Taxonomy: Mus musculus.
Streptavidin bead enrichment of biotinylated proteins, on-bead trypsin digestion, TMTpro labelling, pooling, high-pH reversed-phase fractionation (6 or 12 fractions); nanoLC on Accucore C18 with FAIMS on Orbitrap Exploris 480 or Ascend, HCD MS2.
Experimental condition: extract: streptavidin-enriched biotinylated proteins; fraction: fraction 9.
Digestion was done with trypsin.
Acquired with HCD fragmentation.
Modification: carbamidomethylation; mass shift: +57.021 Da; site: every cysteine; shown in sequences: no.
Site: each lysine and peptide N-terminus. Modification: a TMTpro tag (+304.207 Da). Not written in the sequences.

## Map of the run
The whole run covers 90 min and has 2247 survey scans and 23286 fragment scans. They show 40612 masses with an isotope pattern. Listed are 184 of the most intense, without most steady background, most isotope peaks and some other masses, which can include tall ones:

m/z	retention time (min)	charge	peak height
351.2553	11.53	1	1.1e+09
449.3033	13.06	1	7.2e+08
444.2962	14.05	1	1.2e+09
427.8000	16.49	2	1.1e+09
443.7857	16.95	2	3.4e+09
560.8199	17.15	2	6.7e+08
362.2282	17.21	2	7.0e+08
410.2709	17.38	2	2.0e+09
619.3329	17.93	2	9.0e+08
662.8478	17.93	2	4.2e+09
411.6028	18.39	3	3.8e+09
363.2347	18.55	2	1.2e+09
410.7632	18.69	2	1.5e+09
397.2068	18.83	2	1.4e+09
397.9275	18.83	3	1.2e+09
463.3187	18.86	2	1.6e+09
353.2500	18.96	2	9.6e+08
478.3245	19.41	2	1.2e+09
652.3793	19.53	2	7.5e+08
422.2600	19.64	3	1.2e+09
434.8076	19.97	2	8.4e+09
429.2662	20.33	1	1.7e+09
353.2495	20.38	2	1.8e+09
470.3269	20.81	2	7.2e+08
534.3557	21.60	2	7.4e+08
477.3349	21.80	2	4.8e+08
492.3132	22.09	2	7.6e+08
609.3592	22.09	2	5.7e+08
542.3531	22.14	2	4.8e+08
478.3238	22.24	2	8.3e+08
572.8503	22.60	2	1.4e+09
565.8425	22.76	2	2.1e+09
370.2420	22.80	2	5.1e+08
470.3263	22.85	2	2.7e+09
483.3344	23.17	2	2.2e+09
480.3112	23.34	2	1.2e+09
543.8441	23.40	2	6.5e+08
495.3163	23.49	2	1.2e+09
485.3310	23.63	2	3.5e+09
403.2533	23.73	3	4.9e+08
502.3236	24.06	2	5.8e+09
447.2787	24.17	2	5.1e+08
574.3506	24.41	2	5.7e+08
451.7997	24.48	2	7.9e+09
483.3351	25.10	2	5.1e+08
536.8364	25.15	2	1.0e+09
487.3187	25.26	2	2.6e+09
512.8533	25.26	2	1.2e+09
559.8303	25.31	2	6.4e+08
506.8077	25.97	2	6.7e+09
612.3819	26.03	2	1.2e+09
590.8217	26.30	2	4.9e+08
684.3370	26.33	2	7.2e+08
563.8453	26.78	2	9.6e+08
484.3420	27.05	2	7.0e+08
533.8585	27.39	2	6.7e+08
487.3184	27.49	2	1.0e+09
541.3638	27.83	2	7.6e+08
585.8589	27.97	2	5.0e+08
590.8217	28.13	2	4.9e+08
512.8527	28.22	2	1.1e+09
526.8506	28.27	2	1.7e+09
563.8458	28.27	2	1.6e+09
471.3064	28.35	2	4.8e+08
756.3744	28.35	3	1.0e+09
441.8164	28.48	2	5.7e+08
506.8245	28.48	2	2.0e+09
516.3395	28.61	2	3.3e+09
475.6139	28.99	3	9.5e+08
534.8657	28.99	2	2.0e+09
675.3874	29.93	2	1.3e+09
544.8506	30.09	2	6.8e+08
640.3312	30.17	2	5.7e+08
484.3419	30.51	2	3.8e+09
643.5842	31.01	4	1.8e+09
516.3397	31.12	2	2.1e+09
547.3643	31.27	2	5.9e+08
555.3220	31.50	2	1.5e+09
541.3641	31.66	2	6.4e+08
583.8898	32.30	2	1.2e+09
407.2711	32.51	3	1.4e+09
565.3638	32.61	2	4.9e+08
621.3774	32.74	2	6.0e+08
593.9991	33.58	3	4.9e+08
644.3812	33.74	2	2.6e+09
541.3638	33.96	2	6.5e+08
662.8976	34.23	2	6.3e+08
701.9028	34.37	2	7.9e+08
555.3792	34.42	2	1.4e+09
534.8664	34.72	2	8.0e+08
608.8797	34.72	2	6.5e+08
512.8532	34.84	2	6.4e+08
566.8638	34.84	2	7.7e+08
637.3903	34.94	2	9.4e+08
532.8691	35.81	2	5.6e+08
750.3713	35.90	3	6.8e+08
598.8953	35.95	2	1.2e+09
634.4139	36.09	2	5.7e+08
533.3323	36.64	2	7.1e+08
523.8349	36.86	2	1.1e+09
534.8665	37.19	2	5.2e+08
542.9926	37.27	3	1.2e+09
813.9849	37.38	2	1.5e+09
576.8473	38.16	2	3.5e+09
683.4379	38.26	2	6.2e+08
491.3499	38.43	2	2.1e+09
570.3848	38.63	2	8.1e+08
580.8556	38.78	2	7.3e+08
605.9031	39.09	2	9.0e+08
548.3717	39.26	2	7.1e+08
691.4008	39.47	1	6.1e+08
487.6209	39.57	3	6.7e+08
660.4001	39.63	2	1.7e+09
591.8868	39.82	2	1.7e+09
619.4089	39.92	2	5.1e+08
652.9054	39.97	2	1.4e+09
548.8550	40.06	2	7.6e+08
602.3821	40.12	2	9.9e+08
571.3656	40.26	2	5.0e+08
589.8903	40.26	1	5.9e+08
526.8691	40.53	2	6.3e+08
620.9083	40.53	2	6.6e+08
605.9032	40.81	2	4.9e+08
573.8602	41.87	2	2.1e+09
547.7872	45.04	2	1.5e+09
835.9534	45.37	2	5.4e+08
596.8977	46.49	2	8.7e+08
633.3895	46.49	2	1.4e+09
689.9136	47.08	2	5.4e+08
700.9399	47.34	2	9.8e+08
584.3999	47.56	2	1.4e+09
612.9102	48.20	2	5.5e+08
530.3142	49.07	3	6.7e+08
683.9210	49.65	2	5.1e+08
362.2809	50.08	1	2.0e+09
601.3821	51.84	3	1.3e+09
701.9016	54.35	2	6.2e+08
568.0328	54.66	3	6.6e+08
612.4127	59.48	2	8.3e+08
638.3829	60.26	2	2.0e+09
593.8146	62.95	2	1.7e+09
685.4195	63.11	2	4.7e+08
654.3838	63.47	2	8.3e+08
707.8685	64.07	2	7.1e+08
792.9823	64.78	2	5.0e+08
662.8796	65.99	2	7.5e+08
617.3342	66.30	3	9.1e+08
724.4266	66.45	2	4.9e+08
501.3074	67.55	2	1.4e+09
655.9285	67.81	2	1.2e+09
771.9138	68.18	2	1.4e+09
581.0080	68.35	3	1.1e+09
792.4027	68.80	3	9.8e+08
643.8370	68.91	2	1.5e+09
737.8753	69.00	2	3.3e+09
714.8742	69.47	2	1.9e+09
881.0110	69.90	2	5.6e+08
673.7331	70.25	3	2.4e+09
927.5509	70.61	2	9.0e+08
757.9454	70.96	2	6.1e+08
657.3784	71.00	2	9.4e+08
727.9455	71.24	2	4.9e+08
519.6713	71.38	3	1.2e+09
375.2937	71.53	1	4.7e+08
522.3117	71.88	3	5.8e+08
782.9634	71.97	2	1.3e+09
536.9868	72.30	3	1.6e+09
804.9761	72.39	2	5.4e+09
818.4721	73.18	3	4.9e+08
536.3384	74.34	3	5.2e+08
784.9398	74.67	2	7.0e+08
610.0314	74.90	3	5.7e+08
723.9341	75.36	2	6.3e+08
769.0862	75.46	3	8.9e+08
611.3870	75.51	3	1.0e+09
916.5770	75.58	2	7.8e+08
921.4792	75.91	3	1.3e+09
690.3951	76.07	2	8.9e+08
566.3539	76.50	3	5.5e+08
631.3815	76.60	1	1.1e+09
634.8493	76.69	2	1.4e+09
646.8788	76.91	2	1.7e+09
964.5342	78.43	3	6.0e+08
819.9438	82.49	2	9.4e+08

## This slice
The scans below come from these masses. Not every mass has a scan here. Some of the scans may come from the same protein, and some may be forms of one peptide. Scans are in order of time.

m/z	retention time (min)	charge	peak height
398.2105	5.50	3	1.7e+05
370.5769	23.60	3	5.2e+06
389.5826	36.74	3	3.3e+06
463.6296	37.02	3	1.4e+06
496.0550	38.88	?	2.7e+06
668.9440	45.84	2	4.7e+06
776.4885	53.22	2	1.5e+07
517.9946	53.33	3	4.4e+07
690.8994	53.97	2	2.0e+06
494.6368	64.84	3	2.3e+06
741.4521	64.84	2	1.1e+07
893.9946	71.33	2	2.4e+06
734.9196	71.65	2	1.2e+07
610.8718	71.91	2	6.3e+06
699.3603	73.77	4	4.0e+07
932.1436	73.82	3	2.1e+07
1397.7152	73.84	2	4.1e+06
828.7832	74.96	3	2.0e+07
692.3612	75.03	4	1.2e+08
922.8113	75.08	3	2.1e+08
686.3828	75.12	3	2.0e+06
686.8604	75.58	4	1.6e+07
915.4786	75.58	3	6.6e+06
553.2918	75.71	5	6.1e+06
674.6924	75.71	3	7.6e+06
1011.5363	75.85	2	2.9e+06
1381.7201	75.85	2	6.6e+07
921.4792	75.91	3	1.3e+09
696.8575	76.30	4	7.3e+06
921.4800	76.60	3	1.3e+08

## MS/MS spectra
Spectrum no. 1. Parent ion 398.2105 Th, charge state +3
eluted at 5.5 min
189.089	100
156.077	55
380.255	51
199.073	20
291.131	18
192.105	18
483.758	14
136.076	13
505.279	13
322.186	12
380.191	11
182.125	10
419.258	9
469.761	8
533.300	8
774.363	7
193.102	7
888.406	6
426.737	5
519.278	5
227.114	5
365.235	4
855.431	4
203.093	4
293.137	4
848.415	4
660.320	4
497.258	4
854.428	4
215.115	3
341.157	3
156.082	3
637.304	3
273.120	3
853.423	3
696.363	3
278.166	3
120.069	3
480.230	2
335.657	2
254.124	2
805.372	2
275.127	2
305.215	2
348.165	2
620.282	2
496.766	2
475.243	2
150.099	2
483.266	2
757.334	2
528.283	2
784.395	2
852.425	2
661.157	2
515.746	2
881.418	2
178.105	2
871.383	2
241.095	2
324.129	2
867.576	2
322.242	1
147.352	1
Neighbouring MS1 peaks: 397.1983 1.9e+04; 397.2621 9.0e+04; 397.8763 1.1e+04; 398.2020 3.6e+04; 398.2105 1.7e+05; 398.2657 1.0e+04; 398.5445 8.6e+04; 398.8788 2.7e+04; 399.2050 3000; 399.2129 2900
Explained peaks:
156.077 y1
227.114 y2
341.157 y3
497.258 y4
660.320 y5
774.363 y6
419.258 b1
533.300 b2
696.363 b3
426.737 b4 2+
483.758 b5 2+
519.278 b6 2+
324.129 y3-NH3
480.230 y4-NH3
757.334 y6-NH3
475.243 b5-NH3 2+
136.076 imm. Y
305.215 cleaved tag
Candidates:
1. NNYRNAH (confident, 99%)

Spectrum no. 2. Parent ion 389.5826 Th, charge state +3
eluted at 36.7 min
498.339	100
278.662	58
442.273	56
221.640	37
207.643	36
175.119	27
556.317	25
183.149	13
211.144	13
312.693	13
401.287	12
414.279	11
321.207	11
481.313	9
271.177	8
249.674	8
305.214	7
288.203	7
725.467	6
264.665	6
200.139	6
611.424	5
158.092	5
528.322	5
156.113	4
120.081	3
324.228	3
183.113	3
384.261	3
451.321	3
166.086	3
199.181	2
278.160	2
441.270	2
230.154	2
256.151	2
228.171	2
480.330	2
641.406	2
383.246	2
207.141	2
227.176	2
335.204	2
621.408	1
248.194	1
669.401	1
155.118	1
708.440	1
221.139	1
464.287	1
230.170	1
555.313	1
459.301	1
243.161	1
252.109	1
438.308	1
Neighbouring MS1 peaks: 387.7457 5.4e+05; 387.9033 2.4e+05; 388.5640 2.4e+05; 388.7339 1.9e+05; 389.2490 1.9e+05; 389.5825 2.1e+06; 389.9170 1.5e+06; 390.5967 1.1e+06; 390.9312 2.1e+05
Explained peaks:
175.119 y1
288.203 y2
401.287 y3
498.339 y4
249.674 y4 2+
611.424 y5
725.467 y6
442.273 b1
221.640 b1 2+
556.317 b2
278.662 b2 2+
669.401 b3
335.204 b3 2+
158.092 y1-NH3
271.177 y2-NH3
384.261 y3-NH3
480.330 y4-H2O
481.313 y4-NH3
708.440 y6-NH3
414.279 a1
528.322 a2
641.406 a3
183.149 internal LP-CO
199.181 internal LL-CO
211.144 internal LP
227.176 internal LL
324.228 internal LPL
305.214 cleaved tag
Candidates:
1. HNLPLLR (leaning, 70%)
2. HLNPLLR (doubtful, 5%)

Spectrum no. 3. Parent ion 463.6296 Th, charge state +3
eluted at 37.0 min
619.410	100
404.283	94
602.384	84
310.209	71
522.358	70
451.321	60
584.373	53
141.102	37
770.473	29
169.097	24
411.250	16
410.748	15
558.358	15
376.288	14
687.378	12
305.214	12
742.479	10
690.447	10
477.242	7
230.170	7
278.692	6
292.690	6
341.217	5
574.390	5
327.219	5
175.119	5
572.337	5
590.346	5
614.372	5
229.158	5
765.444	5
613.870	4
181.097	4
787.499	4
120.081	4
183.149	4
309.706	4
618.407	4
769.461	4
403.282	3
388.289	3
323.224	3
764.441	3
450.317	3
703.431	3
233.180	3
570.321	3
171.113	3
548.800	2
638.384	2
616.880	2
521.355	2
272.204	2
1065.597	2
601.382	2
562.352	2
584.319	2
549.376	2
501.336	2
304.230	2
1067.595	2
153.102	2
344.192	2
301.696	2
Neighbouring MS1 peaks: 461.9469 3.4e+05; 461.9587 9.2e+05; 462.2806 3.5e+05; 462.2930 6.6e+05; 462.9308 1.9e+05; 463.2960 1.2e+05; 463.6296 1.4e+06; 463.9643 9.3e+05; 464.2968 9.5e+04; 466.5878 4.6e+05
Explained peaks:
451.321 y1
522.358 y2
619.410 y3
310.209 y3 2+
690.447 y4
787.499 y5
404.283 b1
501.336 b2
602.384 b3
770.473 b5
301.696 y3-NH3 2+
584.373 b3-H2O
376.288 a1
574.390 a3
742.479 a5
141.102 internal PA-CO
169.097 internal PA
305.214 cleaved tag
Candidates:
1. VPTPAPAK (confident, 99%)

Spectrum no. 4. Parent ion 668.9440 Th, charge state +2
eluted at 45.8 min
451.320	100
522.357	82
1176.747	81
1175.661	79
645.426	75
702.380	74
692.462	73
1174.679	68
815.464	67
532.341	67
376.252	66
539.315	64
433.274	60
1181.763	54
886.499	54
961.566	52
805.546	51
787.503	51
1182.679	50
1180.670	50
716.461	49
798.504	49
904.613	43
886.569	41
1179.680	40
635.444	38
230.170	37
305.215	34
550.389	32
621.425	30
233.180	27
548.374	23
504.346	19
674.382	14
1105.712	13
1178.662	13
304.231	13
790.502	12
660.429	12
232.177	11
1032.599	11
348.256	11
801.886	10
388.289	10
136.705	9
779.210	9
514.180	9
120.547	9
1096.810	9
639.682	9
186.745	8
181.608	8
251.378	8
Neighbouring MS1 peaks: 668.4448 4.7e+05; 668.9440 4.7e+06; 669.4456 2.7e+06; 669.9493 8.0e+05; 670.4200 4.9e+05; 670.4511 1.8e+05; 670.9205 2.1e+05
Explained peaks:
451.320 y1
550.389 y2
621.425 y3
692.462 y4
805.546 y5
904.613 y6
433.274 b1
532.341 b2
645.426 b3
716.461 b4
787.503 b5
886.569 b6
504.346 a2
660.429 precursor-NH3 2+
305.215 cleaved tag
Candidates:
1. QVIAAVK (confident, 99%)

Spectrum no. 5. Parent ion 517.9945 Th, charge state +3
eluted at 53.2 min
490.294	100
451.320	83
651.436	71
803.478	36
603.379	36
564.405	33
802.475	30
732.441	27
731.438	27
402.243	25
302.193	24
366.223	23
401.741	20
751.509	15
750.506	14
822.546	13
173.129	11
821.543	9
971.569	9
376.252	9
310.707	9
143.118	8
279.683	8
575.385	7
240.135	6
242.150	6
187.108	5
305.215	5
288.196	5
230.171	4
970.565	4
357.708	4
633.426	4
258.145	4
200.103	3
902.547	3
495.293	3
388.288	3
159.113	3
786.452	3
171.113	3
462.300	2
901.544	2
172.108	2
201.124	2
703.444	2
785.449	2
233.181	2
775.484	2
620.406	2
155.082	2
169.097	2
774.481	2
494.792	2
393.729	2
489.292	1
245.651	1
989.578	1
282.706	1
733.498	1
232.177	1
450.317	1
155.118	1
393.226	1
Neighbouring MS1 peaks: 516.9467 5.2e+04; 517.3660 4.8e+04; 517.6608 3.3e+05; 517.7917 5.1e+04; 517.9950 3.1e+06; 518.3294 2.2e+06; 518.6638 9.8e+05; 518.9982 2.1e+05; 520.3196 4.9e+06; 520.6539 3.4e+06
Explained peaks:
451.320 y1
564.405 y2
282.706 y2 2+
651.436 y3
750.506 y4
821.543 y5
376.252 b1
490.294 b2
603.379 b3
731.438 b4
802.475 b5
901.544 b6
633.426 y3-H2O
785.449 b5-NH3
970.565 b7-H2O
462.300 a2
575.385 a3
703.444 a4
774.481 a5
143.118 internal AV-CO
159.113 internal VS-CO
169.097 internal VS-H2O
171.113 internal AV
172.108 internal QA-CO
173.129 internal SL-CO
187.108 internal VS
200.103 internal QA
201.124 internal SL
240.135 internal AVS-H2O
242.150 internal IQ
258.145 internal AVS
305.215 cleaved tag
Candidates:
1. ANIQAVSLK (confident, 99%)

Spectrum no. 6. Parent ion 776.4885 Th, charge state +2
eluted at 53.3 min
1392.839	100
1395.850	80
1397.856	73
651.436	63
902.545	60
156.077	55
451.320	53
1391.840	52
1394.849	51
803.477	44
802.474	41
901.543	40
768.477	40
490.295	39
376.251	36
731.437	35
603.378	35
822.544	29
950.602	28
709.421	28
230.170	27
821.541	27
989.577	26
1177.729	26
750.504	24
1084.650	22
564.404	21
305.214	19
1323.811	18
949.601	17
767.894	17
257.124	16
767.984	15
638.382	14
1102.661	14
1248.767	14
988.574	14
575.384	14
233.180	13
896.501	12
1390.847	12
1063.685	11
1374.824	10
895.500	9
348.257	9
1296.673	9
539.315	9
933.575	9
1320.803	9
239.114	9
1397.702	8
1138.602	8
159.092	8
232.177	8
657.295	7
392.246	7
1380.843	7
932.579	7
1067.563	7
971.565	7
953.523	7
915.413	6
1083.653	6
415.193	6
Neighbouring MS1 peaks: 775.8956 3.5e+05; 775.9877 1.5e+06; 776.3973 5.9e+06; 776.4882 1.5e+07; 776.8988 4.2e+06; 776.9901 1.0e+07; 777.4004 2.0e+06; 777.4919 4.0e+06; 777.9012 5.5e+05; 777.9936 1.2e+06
Same neutral mass as scan 5, in a different charge state and at about the same time. Shared peaks include that scan's b4, b5, b6, y1, y2, y3, y4 and y5.
Explained peaks:
451.320 y1
564.404 y2
651.436 y3
750.504 y4
821.541 y5
949.601 y6
376.251 b1
490.295 b2
603.378 b3
731.437 b4
802.474 b5
901.543 b6
988.574 b7
932.579 y6-NH3
1083.653 b8-H2O
348.257 a1
575.384 a3
305.214 cleaved tag
Candidates:
1. ANIQAVSLK (confident, 99%)

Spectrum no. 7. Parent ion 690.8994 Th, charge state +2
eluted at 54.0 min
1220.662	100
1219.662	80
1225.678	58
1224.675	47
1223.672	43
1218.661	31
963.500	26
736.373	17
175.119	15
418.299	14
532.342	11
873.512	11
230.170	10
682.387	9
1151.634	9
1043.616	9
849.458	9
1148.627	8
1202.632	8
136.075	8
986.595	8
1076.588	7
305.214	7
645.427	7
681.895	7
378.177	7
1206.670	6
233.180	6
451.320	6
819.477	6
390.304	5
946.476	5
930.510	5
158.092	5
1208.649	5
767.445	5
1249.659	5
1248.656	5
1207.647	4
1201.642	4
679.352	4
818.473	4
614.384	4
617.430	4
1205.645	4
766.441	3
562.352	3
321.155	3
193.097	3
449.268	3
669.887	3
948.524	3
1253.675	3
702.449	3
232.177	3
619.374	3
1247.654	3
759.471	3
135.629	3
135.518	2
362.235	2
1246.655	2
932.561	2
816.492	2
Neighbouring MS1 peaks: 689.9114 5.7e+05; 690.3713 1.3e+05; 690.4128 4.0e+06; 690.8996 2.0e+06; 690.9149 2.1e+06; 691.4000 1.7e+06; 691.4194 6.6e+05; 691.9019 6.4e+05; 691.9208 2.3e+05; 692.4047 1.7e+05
Explained peaks:
175.119 y1
679.352 y7
736.373 y8
849.458 y9
963.500 y10
418.299 b1
532.342 b2
645.427 b3
702.449 b4
759.471 b5
816.492 b6
873.512 b7
986.595 b8
1043.616 b9
1206.670 b10
158.092 y1-NH3
321.155 y2-NH3
378.177 y3-NH3
946.476 y10-NH3
390.304 a1
617.430 a3
681.895 precursor-H2O 2+
682.387 precursor-NH3 2+
136.075 imm. Y
305.214 cleaved tag
Candidates:
1. LNIGGGGLGYR (confident, 99%)

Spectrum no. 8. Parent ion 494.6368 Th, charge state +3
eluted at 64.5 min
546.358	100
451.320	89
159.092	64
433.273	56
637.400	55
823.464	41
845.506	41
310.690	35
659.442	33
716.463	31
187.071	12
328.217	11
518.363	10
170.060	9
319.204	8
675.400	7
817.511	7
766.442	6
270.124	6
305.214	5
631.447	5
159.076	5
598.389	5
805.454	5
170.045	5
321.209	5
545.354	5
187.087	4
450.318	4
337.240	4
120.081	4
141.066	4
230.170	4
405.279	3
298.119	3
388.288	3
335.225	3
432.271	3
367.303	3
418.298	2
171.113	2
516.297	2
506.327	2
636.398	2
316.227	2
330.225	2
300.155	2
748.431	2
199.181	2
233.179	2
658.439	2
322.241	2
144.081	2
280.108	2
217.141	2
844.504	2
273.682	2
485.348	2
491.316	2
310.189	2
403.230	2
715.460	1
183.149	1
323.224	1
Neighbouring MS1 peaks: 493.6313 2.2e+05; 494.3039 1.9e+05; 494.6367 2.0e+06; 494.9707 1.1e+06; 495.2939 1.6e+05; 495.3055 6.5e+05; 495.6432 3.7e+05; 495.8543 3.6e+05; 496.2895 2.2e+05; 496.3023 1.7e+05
Explained peaks:
451.320 y1
637.400 y2
319.204 y2 2+
766.442 y3
823.464 y4
433.273 b1
546.358 b2
659.442 b3
716.463 b4
845.506 b5
310.690 y2-NH3 2+
748.431 y3-H2O
805.454 y4-H2O
403.230 y4-H2O 2+
405.279 a1
518.363 a2
631.447 a3
817.511 a5
159.076 internal GE-CO
171.113 internal IG
187.071 internal GE
300.155 internal IGE
159.092 imm. W
305.214 cleaved tag
Candidates:
1. QLIGEWK (confident, 99%)

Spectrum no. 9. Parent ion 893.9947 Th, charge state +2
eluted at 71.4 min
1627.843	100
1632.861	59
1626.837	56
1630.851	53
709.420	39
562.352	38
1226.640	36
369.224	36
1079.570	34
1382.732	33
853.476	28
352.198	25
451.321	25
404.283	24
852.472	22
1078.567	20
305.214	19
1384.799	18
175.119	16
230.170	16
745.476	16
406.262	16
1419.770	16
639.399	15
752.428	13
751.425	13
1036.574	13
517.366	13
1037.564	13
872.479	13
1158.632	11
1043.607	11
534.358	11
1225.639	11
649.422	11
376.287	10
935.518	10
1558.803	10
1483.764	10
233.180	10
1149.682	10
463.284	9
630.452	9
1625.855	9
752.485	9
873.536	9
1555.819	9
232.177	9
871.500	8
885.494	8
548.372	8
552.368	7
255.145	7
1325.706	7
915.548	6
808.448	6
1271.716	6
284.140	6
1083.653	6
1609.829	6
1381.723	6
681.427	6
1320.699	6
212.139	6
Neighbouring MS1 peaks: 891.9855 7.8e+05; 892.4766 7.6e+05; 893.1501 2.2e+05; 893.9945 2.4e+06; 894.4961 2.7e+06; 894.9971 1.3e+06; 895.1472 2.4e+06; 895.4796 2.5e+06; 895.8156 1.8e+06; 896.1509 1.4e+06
Explained peaks:
175.119 y1
369.224 y3
751.425 y6
852.472 y7
1078.567 y9
1225.639 y10
1381.723 y12
406.262 b1
463.284 b2
562.352 b3
709.420 b4
935.518 b6
255.145 y2-NH3
352.198 y3-NH3
534.358 a3
681.427 a4
305.214 cleaved tag
Candidates:
1. TGVFPETPWVPPR (confident, 99%)

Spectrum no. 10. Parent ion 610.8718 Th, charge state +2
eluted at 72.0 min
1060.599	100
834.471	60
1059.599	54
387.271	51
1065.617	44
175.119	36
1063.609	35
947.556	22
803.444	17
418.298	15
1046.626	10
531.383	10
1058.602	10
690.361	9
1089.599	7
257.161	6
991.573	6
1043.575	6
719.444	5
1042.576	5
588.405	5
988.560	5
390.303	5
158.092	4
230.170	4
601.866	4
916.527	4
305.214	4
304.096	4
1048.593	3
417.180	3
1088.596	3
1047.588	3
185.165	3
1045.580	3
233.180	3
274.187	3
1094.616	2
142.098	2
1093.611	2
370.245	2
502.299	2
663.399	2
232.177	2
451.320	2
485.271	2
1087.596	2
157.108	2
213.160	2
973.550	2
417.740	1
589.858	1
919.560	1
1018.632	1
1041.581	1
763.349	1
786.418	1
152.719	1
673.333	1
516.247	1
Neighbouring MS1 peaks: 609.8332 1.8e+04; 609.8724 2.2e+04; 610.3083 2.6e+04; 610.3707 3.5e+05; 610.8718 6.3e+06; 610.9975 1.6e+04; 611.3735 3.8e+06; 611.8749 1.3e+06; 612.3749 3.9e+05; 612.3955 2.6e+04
Explained peaks:
175.119 y1
274.187 y2
387.271 y3
502.299 y4
690.361 y6
803.444 y7
418.298 b1
531.383 b2
588.405 b3
719.444 b4
834.471 b5
947.556 b6
1046.626 b7
157.108 y1-H2O
158.092 y1-NH3
257.161 y2-NH3
370.245 y3-NH3
485.271 y4-NH3
673.333 y6-NH3
786.418 y7-NH3
390.303 a1
919.560 a6
1018.632 a7
601.866 precursor-H2O 2+
185.165 internal LV-CO
213.160 internal LV
304.096 internal GMD
417.180 internal LGMD
305.214 cleaved tag
Candidates:
1. LLGMDLVR (confident, 99%)

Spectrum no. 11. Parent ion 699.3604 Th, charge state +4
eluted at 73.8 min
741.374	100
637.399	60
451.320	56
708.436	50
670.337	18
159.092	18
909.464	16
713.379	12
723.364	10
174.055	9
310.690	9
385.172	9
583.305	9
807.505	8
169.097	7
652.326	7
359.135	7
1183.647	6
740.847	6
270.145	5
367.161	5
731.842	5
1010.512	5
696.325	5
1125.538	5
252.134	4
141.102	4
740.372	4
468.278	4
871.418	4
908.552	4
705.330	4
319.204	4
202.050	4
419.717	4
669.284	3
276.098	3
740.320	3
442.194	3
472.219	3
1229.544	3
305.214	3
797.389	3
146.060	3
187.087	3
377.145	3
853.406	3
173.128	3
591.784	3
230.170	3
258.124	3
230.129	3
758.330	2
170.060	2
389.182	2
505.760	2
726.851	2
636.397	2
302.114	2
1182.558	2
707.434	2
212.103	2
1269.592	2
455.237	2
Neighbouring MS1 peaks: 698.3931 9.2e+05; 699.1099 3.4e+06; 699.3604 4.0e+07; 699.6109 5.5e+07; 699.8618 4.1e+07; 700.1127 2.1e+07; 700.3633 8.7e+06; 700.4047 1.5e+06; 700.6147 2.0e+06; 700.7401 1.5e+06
Explained peaks:
451.320 y1
637.399 y2
319.204 y2 2+
708.436 y3
807.505 y4
908.552 y5
1183.647 y7
468.278 b1
583.305 b2
670.337 b3
741.374 b4
909.464 b6
1010.512 b7
1125.538 b8
1182.558 b9
1269.592 b10
310.690 y2-NH3 2+
652.326 b3-H2O
723.364 b4-H2O
713.379 a4
141.102 internal AP-CO
169.097 internal AP
230.129 internal AW-CO
252.134 internal PAT-H2O
258.124 internal AW
270.145 internal PAT
276.098 internal GW(diox)
359.135 internal GW(diox)T-H2O
377.145 internal GW(diox)T
385.172 internal PATD
389.182 internal LGW(diox)
442.194 internal PATDG
159.092 imm. W
305.214 cleaved tag
Candidates:
1. YDSAPATDGSGTALGW(diox)TVAWK (fairly confident, 85%)

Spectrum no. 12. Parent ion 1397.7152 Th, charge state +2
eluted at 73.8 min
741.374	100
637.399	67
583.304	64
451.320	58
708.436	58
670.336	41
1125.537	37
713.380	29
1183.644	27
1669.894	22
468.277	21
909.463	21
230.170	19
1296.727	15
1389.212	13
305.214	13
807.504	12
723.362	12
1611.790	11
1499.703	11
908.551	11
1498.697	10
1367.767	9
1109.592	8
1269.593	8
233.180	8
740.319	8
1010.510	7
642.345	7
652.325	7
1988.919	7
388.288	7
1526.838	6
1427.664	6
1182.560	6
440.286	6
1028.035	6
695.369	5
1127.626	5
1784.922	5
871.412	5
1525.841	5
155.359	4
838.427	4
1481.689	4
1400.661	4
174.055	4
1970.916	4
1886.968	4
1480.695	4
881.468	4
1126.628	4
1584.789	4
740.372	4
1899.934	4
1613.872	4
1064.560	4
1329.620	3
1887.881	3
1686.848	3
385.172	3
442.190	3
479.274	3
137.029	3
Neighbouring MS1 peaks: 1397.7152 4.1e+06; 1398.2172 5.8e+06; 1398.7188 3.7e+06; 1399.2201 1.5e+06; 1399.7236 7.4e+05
The same neutral mass as scan 11, at another charge and at about the same time. Shared peaks include that scan's b9, b10, y1, y2, y3, y4, y5 and y7.
Explained peaks:
451.320 y1
637.399 y2
708.436 y3
807.504 y4
908.551 y5
1126.628 y6
1183.644 y7
1296.727 y8
1367.767 y9
1525.841 y11
1669.894 y13
1784.922 y14
468.277 b1
583.304 b2
670.336 b3
741.374 b4
838.427 b5
909.463 b6
1010.510 b7
1125.537 b8
1182.560 b9
1269.593 b10
1427.664 b12
1498.697 b13
1611.790 b14
1109.592 y6-NH3
652.325 b3-H2O
723.362 b4-H2O
1480.695 b13-H2O
440.286 a1
642.345 a3
713.380 a4
881.468 a6
1389.212 precursor-NH3 2+
385.172 internal PATD
442.190 internal PATDG
305.214 cleaved tag
1127.626 y6 M+1
1481.689 b13-H2O M+1
1499.703 b13 M+1
1526.838 y11 M+1
Candidates:
1. YDSAPATDGSGTALGW(diox)TVAWK (fairly confident, 90%)

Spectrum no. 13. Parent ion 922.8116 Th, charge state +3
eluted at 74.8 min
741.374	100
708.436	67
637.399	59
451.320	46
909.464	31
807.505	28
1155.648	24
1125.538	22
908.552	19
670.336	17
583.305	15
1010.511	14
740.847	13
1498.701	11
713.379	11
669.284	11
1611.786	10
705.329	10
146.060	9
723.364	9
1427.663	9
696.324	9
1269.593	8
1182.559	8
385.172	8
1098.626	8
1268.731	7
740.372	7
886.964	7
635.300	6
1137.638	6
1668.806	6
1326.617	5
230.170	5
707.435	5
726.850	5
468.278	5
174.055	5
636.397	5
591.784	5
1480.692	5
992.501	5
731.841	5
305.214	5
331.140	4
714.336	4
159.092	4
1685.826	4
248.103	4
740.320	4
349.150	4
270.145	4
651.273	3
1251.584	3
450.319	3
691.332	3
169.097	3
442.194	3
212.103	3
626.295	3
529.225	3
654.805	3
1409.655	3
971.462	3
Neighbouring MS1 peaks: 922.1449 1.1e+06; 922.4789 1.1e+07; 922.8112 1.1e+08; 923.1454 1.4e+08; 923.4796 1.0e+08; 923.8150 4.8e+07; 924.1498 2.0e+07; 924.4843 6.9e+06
Compared with scan 11, this peptide measures about 28.00 Da lighter. The peaks in common include that scan's b8, b9, b10, y1, y2, y3, y4 and y5. Shifted by that mass: that scan's y7 to 1155.648.
Explained peaks:
451.320 y1
637.399 y2
708.436 y3
807.505 y4
908.552 y5
1098.626 y6
1155.648 y7
1268.731 y8
468.278 b1
583.305 b2
670.336 b3
741.374 b4
909.464 b6
1010.511 b7
1125.538 b8
1182.559 b9
1269.593 b10
1326.617 b11
1427.663 b12
1498.701 b13
1611.786 b14
1668.806 b15
1137.638 y7-H2O
723.364 b4-H2O
992.501 b7-H2O
1251.584 b10-H2O
1409.655 b12-H2O
1480.692 b13-H2O
713.379 a4
169.097 internal AP
248.103 internal GW(kyn)
270.145 internal PAT
331.140 internal GW(kyn)T-H2O
349.150 internal GW(kyn)T
385.172 internal PATD
442.194 internal PATDG
529.225 internal PATDGS
159.092 imm. W
305.214 cleaved tag
Candidates:
1. YDSAPATDGSGTALGW(kyn)TVAWK (fairly confident, 90%)

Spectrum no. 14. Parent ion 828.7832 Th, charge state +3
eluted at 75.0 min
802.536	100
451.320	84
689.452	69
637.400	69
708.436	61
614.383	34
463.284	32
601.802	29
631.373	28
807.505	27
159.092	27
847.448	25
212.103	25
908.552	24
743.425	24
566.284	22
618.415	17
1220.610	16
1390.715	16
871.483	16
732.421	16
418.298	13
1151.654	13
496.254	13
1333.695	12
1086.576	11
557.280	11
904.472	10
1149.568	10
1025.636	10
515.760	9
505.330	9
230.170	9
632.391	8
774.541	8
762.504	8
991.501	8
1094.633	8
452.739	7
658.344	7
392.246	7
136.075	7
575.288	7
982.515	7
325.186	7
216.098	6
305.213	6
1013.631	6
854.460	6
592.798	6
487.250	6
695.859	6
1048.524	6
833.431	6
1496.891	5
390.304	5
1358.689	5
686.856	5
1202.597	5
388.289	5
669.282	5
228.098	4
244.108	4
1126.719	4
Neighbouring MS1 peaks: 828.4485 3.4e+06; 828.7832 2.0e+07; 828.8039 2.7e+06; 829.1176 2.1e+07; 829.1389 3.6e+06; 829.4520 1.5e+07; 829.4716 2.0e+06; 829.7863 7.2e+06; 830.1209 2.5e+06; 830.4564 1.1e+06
Against scan 13, the neutral mass is about 282.09 Da lighter. The peaks in common include that scan's y1, y2, y3, y4 and y5.
Explained peaks:
451.320 y1
637.400 y2
708.436 y3
807.505 y4
908.552 y5
1094.633 y6
1151.654 y7
392.246 b1
463.284 b2
631.373 b4
732.421 b5
847.448 b6
904.472 b7
991.501 b8
1048.524 b9
1149.568 b10
1220.610 b11
1333.695 b12
1390.715 b13
1202.597 b11-H2O
244.108 internal GW
159.092 imm. W
305.213 cleaved tag
Candidates:
1. SAPATDGSGTALGWTVAWK (confident, 99%)

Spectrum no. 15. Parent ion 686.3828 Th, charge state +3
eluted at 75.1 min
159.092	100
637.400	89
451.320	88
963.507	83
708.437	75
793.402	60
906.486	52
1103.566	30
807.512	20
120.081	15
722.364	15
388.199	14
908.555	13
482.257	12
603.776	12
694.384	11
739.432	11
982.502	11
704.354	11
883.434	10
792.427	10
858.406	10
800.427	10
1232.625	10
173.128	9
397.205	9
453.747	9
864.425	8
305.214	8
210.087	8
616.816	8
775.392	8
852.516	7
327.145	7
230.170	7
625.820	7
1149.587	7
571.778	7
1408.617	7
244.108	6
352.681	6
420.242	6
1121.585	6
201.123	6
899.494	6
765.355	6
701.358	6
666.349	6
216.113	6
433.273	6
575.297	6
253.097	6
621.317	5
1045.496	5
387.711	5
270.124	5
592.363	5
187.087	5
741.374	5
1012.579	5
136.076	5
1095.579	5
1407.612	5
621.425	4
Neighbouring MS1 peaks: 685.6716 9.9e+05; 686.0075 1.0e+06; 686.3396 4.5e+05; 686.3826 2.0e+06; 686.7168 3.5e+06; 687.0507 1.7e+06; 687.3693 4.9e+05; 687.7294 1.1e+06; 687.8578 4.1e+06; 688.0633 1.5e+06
Relative to scan 14, the neutral mass is about 427.20 Da lighter. The peaks in common include scan 14's y1, y2, y3, y4 and y5. Shifted by that mass: scan 14's b6 to 420.242 (b1 here), b9 to 621.317 (b4 here), b10 to 722.364 (b5 here), b11 to 793.402 (b6 here), b12 to 906.486 (b7 here).
Explained peaks:
451.320 y1
637.400 y2
708.437 y3
807.512 y4
908.555 y5
420.242 b1
621.317 b4
722.364 b5
793.402 b6
906.486 b7
963.507 b8
1149.587 b9
704.354 b5-H2O
775.392 b6-H2O
1232.625 b10-H2O
1121.585 a9
173.128 internal TV-CO
201.123 internal TV
216.113 internal GW-CO
244.108 internal GW
159.092 imm. W
305.214 cleaved tag
Candidates:
1. DGSGTALGWTVAWK (confident, 99%)

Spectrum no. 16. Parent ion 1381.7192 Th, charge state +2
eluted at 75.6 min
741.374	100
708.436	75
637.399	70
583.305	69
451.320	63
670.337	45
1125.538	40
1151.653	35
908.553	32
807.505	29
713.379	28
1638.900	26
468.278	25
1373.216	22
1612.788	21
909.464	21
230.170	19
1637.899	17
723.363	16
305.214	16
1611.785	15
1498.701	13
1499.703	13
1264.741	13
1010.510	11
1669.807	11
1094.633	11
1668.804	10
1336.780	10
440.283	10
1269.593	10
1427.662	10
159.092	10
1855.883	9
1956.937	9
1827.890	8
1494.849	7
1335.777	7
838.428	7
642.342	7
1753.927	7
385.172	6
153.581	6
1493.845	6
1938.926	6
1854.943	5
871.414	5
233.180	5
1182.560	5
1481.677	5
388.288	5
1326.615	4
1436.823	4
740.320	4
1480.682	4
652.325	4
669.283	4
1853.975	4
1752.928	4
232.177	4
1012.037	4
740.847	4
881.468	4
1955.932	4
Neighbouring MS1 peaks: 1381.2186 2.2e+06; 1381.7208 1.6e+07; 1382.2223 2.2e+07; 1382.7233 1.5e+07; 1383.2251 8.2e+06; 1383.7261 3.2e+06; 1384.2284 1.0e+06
Relative to scan 13, the neutral mass is about 3.99 Da lighter. Shared peaks include that scan's b13, b14, b15, y1, y2, y3, y4 and y5. Shifted by that mass: that scan's y6 to 1094.633, y7 to 1151.653, y8 to 1264.741.
Explained peaks:
451.320 y1
637.399 y2
708.436 y3
807.505 y4
908.553 y5
1094.633 y6
1151.653 y7
1264.741 y8
1335.777 y9
1436.823 y10
1493.845 y11
1637.899 y13
1752.928 y14
1853.975 y15
468.278 b1
583.305 b2
670.337 b3
741.374 b4
838.428 b5
909.464 b6
1010.510 b7
1125.538 b8
1182.560 b9
1269.593 b10
1326.615 b11
1427.662 b12
1498.701 b13
1611.785 b14
1668.804 b15
1955.932 b17
652.325 b3-H2O
723.363 b4-H2O
1480.682 b13-H2O
440.283 a1
642.342 a3
713.379 a4
881.468 a6
1373.216 precursor-NH3 2+
385.172 internal PATD
159.092 imm. W
305.214 cleaved tag
1336.780 y9 M+1
1481.677 b13-H2O M+1
1494.849 y11 M+1
1499.703 b13 M+1
1612.788 b14 M+1
1638.900 y13 M+1
1669.807 b15 M+1
1753.927 y14 M+1
Candidates:
1. YDSAPATDGSGTALGWTVAWK (confident, 99%)

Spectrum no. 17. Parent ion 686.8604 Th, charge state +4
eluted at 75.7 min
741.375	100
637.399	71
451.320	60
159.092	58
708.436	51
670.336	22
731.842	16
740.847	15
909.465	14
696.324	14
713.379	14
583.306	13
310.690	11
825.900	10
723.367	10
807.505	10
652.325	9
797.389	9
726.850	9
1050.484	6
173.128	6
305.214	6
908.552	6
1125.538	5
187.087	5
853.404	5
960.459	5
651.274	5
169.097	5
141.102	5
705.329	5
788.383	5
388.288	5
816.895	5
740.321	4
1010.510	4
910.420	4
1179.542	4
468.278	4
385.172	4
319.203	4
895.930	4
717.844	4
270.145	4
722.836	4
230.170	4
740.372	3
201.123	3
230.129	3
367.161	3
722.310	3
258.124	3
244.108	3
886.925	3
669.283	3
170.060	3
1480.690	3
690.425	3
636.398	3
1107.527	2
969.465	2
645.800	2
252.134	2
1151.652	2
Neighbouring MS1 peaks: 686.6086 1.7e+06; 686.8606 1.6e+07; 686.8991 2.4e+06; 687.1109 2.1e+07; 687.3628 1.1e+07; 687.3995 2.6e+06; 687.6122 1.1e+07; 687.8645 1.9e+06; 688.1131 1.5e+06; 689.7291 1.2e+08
Explained peaks:
451.320 y1
637.399 y2
319.203 y2 2+
708.436 y3
807.505 y4
908.552 y5
1151.652 y7
468.278 b1
583.306 b2
670.336 b3
741.375 b4
909.465 b6
1010.510 b7
1125.538 b8
1480.690 b13
310.690 y2-NH3 2+
690.425 y3-H2O
652.325 b3-H2O
723.367 b4-H2O
1107.527 b8-H2O
713.379 a4
141.102 internal AP-CO
169.097 internal AP
173.128 internal TV-CO
201.123 internal TV
230.129 internal AW-CO
244.108 internal GW
252.134 internal PAT-H2O
258.124 internal AW
270.145 internal PAT
385.172 internal PATD
159.092 imm. W
305.214 cleaved tag
Candidates:
1. YDSAPATDGSGT(-h2o)ALGWTVAWK (tentative, 50%)
2. YDSAPATDGS(-h2o)GTALGWTVAWK (doubtful, 35%)

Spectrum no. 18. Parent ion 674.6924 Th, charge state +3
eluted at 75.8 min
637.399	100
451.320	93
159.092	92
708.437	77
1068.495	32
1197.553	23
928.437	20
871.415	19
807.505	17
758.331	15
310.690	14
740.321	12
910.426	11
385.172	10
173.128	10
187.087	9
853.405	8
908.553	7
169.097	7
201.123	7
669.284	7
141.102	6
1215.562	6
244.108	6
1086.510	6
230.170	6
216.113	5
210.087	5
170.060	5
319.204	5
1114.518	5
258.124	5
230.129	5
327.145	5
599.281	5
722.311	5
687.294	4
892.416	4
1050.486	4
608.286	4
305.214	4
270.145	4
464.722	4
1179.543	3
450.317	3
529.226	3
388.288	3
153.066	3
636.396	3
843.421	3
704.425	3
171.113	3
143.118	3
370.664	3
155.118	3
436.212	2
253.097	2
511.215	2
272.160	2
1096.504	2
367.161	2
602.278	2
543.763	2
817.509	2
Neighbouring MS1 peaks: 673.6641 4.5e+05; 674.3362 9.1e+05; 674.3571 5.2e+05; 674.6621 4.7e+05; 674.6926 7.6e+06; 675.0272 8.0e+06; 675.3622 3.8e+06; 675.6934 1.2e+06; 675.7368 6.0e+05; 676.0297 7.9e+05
Compared with scan 15, this peptide measures about 35.07 Da lighter. Shared peaks include that scan's y1, y2, y3, y4 and y5. Shifted by that mass: scan 15's b5 to 687.294 (b4 here), b6 to 758.331 (b5 here), b7 to 871.415 (b6 here), b8 to 928.437 (b7 here), b9 to 1114.518 (b8 here).
Explained peaks:
451.320 y1
637.399 y2
319.204 y2 2+
708.437 y3
807.505 y4
908.553 y5
529.226 b2
687.294 b4
758.331 b5
871.415 b6
928.437 b7
1114.518 b8
1215.562 b9
310.690 y2-NH3 2+
511.215 b2-H2O
669.284 b4-H2O
740.321 b5-H2O
853.405 b6-H2O
910.426 b7-H2O
1096.504 b8-H2O
1197.553 b9-H2O
843.421 a6
143.118 internal LG-CO
171.113 internal LG
173.128 internal TV-CO
201.123 internal TV
216.113 internal GW-CO
230.129 internal AW-CO
244.108 internal GW
258.124 internal AW
272.160 internal TVA
159.092 imm. W
305.214 cleaved tag
Candidates:
1. GS(ph)GTALGWTVAWK (confident, 98%)

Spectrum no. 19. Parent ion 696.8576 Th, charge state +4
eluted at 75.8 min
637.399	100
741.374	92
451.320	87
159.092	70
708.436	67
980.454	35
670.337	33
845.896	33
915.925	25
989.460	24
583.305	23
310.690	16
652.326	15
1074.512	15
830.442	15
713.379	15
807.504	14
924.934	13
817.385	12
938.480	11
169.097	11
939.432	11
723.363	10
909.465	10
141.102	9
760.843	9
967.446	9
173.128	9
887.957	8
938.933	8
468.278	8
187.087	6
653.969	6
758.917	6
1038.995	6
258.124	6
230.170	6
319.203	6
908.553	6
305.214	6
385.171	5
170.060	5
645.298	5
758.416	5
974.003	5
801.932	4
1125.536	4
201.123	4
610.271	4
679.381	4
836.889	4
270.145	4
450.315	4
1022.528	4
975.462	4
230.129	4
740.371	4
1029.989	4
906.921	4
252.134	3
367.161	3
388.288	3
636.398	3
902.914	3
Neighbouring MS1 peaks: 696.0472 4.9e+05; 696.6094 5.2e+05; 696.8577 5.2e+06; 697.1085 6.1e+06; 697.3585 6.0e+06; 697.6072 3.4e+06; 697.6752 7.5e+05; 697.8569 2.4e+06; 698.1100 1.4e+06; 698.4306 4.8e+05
Explained peaks: no ion series assigned
Candidates: no reliable match

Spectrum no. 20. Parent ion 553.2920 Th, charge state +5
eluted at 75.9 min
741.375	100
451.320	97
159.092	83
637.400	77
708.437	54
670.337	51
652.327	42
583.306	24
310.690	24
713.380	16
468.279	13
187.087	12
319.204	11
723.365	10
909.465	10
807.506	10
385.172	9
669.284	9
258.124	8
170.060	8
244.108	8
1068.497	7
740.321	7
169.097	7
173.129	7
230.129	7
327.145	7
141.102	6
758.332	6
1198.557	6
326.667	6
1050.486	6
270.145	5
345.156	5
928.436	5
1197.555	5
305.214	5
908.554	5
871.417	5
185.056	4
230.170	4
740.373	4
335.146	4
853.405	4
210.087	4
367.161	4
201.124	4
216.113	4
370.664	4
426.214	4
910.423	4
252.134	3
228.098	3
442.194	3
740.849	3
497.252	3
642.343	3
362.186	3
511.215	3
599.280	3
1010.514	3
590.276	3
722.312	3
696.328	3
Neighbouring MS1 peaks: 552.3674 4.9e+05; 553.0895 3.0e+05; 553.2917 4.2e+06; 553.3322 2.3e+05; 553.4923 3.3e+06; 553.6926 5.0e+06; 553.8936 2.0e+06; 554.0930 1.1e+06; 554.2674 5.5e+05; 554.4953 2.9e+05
The same neutral mass as scan 16, in a different charge state and at about the same time. Recurring here: that scan's b4, b6, b7, y1, y2, y3, y4 and y5.
Explained peaks:
451.320 y1
637.400 y2
319.204 y2 2+
708.437 y3
807.506 y4
908.554 y5
468.279 b1
583.306 b2
670.337 b3
741.375 b4
909.465 b6
1010.514 b7
310.690 y2-NH3 2+
652.327 b3-H2O
723.365 b4-H2O
642.343 a3
713.380 a4
141.102 internal AP-CO
169.097 internal AP
173.129 internal TV-CO
201.124 internal TV
216.113 internal GW-CO
230.129 internal AW-CO
244.108 internal GW
252.134 internal PAT-H2O
258.124 internal AW
270.145 internal PAT
327.145 internal GWT-H2O
345.156 internal GWT
385.172 internal PATD
442.194 internal PATDG
159.092 imm. W
305.214 cleaved tag
Candidates:
1. YDSAPATDGSGTALGWTVAWK (confident, 99%)

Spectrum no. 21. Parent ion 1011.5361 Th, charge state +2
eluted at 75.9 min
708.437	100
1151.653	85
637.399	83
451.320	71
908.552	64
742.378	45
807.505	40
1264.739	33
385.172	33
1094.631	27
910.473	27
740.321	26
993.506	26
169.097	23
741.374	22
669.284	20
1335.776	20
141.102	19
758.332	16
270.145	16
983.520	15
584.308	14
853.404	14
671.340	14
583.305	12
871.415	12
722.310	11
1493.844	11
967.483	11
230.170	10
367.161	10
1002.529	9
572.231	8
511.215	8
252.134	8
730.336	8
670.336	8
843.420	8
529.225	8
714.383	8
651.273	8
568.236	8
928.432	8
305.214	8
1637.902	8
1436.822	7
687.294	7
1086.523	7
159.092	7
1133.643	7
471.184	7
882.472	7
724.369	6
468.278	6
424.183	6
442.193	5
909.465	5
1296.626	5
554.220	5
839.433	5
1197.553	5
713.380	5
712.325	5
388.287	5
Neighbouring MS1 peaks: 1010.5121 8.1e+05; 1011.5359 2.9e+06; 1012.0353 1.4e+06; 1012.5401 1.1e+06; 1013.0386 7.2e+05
Same neutral mass as scan 18, in a different charge state and at about the same time. Recurring here: that scan's y1, y2, y3, y4 and y5.
Explained peaks:
451.320 y1
637.399 y2
708.437 y3
807.505 y4
908.552 y5
1094.631 y6
1151.653 y7
1264.739 y8
1335.776 y9
1436.822 y10
1493.844 y11
1133.643 y7-H2O
1197.553 b9-H2O
1296.626 b10-H2O
1002.529 precursor-H2O 2+
159.092 imm. W
305.214 cleaved tag
Candidates:
1. GS(ph)GTALGWTVAWK (confident, 99%)

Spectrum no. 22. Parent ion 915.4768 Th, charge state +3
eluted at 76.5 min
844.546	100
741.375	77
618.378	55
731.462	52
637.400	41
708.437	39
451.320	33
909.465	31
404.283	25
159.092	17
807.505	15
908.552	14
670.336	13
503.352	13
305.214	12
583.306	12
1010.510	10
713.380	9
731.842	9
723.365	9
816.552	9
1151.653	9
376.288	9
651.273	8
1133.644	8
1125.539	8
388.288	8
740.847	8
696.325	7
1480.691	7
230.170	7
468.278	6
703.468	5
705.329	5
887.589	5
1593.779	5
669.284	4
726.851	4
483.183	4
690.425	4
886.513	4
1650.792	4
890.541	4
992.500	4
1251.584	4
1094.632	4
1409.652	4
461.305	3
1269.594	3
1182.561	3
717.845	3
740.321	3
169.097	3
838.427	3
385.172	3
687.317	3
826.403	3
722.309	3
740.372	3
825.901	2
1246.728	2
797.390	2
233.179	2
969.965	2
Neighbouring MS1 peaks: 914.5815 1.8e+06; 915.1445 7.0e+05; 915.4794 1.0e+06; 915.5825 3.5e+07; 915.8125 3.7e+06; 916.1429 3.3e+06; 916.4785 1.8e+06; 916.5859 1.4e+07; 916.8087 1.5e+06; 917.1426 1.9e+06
Against scan 20, this peptide measures about 18.02 Da lighter. Shared peaks include scan 20's b4, b6, b7, y1, y2, y3, y4 and y5.
Explained peaks:
451.320 y1
637.400 y2
708.437 y3
807.505 y4
908.552 y5
1094.632 y6
1151.653 y7
468.278 b1
583.306 b2
670.336 b3
741.375 b4
838.427 b5
909.465 b6
1010.510 b7
1125.539 b8
1182.561 b9
1269.594 b10
1409.652 b12
1480.691 b13
1593.779 b14
1650.792 b15
690.425 y3-H2O
890.541 y5-H2O
1133.644 y7-H2O
1246.728 y8-H2O
723.365 b4-H2O
992.500 b7-H2O
1251.584 b10-H2O
713.380 a4
169.097 internal AP
385.172 internal PATD
159.092 imm. W
305.214 cleaved tag
Candidates:
1. YDSAPATDGSGT(-h2o)ALGWTVAWK (leaning, 80%)
2. YDSAPATDGS(-h2o)GTALGWTVAWK (doubtful, 10%)

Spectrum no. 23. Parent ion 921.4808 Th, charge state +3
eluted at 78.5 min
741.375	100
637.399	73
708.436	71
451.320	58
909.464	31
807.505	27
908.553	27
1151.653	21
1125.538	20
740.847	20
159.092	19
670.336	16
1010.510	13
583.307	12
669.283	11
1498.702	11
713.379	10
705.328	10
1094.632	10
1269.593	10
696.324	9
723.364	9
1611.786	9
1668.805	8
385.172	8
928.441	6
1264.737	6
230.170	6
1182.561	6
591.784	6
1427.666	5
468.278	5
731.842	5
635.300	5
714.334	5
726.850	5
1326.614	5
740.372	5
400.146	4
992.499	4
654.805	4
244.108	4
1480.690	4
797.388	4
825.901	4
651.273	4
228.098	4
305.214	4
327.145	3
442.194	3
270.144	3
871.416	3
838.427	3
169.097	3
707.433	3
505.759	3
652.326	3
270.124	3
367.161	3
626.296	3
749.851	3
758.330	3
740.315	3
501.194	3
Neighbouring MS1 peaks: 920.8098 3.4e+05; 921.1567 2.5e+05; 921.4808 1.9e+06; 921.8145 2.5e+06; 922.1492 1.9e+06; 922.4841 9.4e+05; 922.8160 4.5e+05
The same neutral mass as scan 20, in a different charge state, but 3 min later. Shared peaks include that scan's b4, b6, b7, y1, y2, y3, y4 and y5.
Explained peaks:
451.320 y1
637.399 y2
708.436 y3
807.505 y4
908.553 y5
1094.632 y6
1151.653 y7
1264.737 y8
468.278 b1
583.307 b2
670.336 b3
741.375 b4
838.427 b5
909.464 b6
1010.510 b7
1125.538 b8
1182.561 b9
1269.593 b10
1326.614 b11
1427.666 b12
1498.702 b13
1611.786 b14
1668.805 b15
652.326 b3-H2O
723.364 b4-H2O
992.499 b7-H2O
1480.690 b13-H2O
713.379 a4
169.097 internal AP
244.108 internal GW
270.144 internal PAT
385.172 internal PATD
442.194 internal PATDG
159.092 imm. W
305.214 cleaved tag
Candidates:
1. YDSAPATDGSGTALGWTVAWK (confident, 99%)

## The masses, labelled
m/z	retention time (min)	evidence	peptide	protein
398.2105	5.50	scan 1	NNYRNAH	Streptavidin (P22629) of Streptomyces avidinii, a contaminant
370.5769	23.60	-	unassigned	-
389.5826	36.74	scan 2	HNLPLLR (uncertain)	-
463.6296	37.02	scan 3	VPTPAPAK	Plppr3
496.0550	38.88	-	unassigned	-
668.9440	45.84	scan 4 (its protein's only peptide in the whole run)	QVIAAVK	Nr3c1 (rests on one peptide)
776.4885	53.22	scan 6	ANIQAVSLK	Chmp2a
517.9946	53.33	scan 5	ANIQAVSLK	Chmp2a
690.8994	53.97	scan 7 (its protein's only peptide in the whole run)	LNIGGGGLGYR	Ddx42 (rests on one peptide)
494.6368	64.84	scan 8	QLIGEWK	Plppr3
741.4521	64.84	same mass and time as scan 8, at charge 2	QLIGEWK	Plppr3
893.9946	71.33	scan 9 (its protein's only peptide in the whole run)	TGVFPETPWVPPR	Agpat4 (rests on one peptide)
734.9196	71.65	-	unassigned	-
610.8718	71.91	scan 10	LLGMDLVR	Scrn1 (or a close relative)
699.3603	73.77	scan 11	YDSAPATDGSGTALGW(diox)TVAWK	Streptavidin (P22629) of Streptomyces avidinii, a contaminant
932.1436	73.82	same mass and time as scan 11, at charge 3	YDSAPATDGSGTALGW(diox)TVAWK	Streptavidin (P22629) of Streptomyces avidinii, a contaminant
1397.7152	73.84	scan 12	YDSAPATDGSGTALGW(diox)TVAWK	Streptavidin (P22629) of Streptomyces avidinii, a contaminant
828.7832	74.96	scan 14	SAPATDGSGTALGWTVAWK	Streptavidin (P22629) of Streptomyces avidinii, a contaminant
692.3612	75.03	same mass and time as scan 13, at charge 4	YDSAPATDGSGTALGW(kyn)TVAWK	Streptavidin (P22629) of Streptomyces avidinii, a contaminant
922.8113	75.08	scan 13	YDSAPATDGSGTALGW(kyn)TVAWK	Streptavidin (P22629) of Streptomyces avidinii, a contaminant
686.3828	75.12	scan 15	DGSGTALGWTVAWK	Streptavidin (P22629) of Streptomyces avidinii, a contaminant
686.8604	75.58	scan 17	YDSAPATDGSGT(-h2o)ALGWTVAWK (site uncertain)	Streptavidin (P22629) of Streptomyces avidinii, a contaminant
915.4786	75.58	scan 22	YDSAPATDGSGT(-h2o)ALGWTVAWK (site uncertain)	Streptavidin (P22629) of Streptomyces avidinii, a contaminant
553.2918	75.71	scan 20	YDSAPATDGSGTALGWTVAWK	Streptavidin (P22629) of Streptomyces avidinii, a contaminant
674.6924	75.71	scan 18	GS(ph)GTALGWTVAWK	Streptavidin (P22629) of Streptomyces avidinii, a contaminant
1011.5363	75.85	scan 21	GS(ph)GTALGWTVAWK	Streptavidin (P22629) of Streptomyces avidinii, a contaminant
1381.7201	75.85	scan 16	YDSAPATDGSGTALGWTVAWK	Streptavidin (P22629) of Streptomyces avidinii, a contaminant
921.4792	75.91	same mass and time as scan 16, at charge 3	YDSAPATDGSGTALGWTVAWK	Streptavidin (P22629) of Streptomyces avidinii, a contaminant
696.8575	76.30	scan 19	unassigned	-
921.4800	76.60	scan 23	YDSAPATDGSGTALGWTVAWK	Streptavidin (P22629) of Streptomyces avidinii, a contaminant

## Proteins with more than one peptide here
- Scans 1, 11, 12, 13, 14, 15, 16, 17, 18, 20, 21, 22 and 23: 5 peptides of Streptavidin (P22629, Streptomyces avidinii), a common contaminant. These scans cover residues 84-111 of its 183 residues.
- Scans 3 and 8: 2 peptides of Phospholipid phosphatase-related protein type 3 (Plppr3, Q7TPB0). These scans cover residues 291-298 and 404-410 of its 716 residues.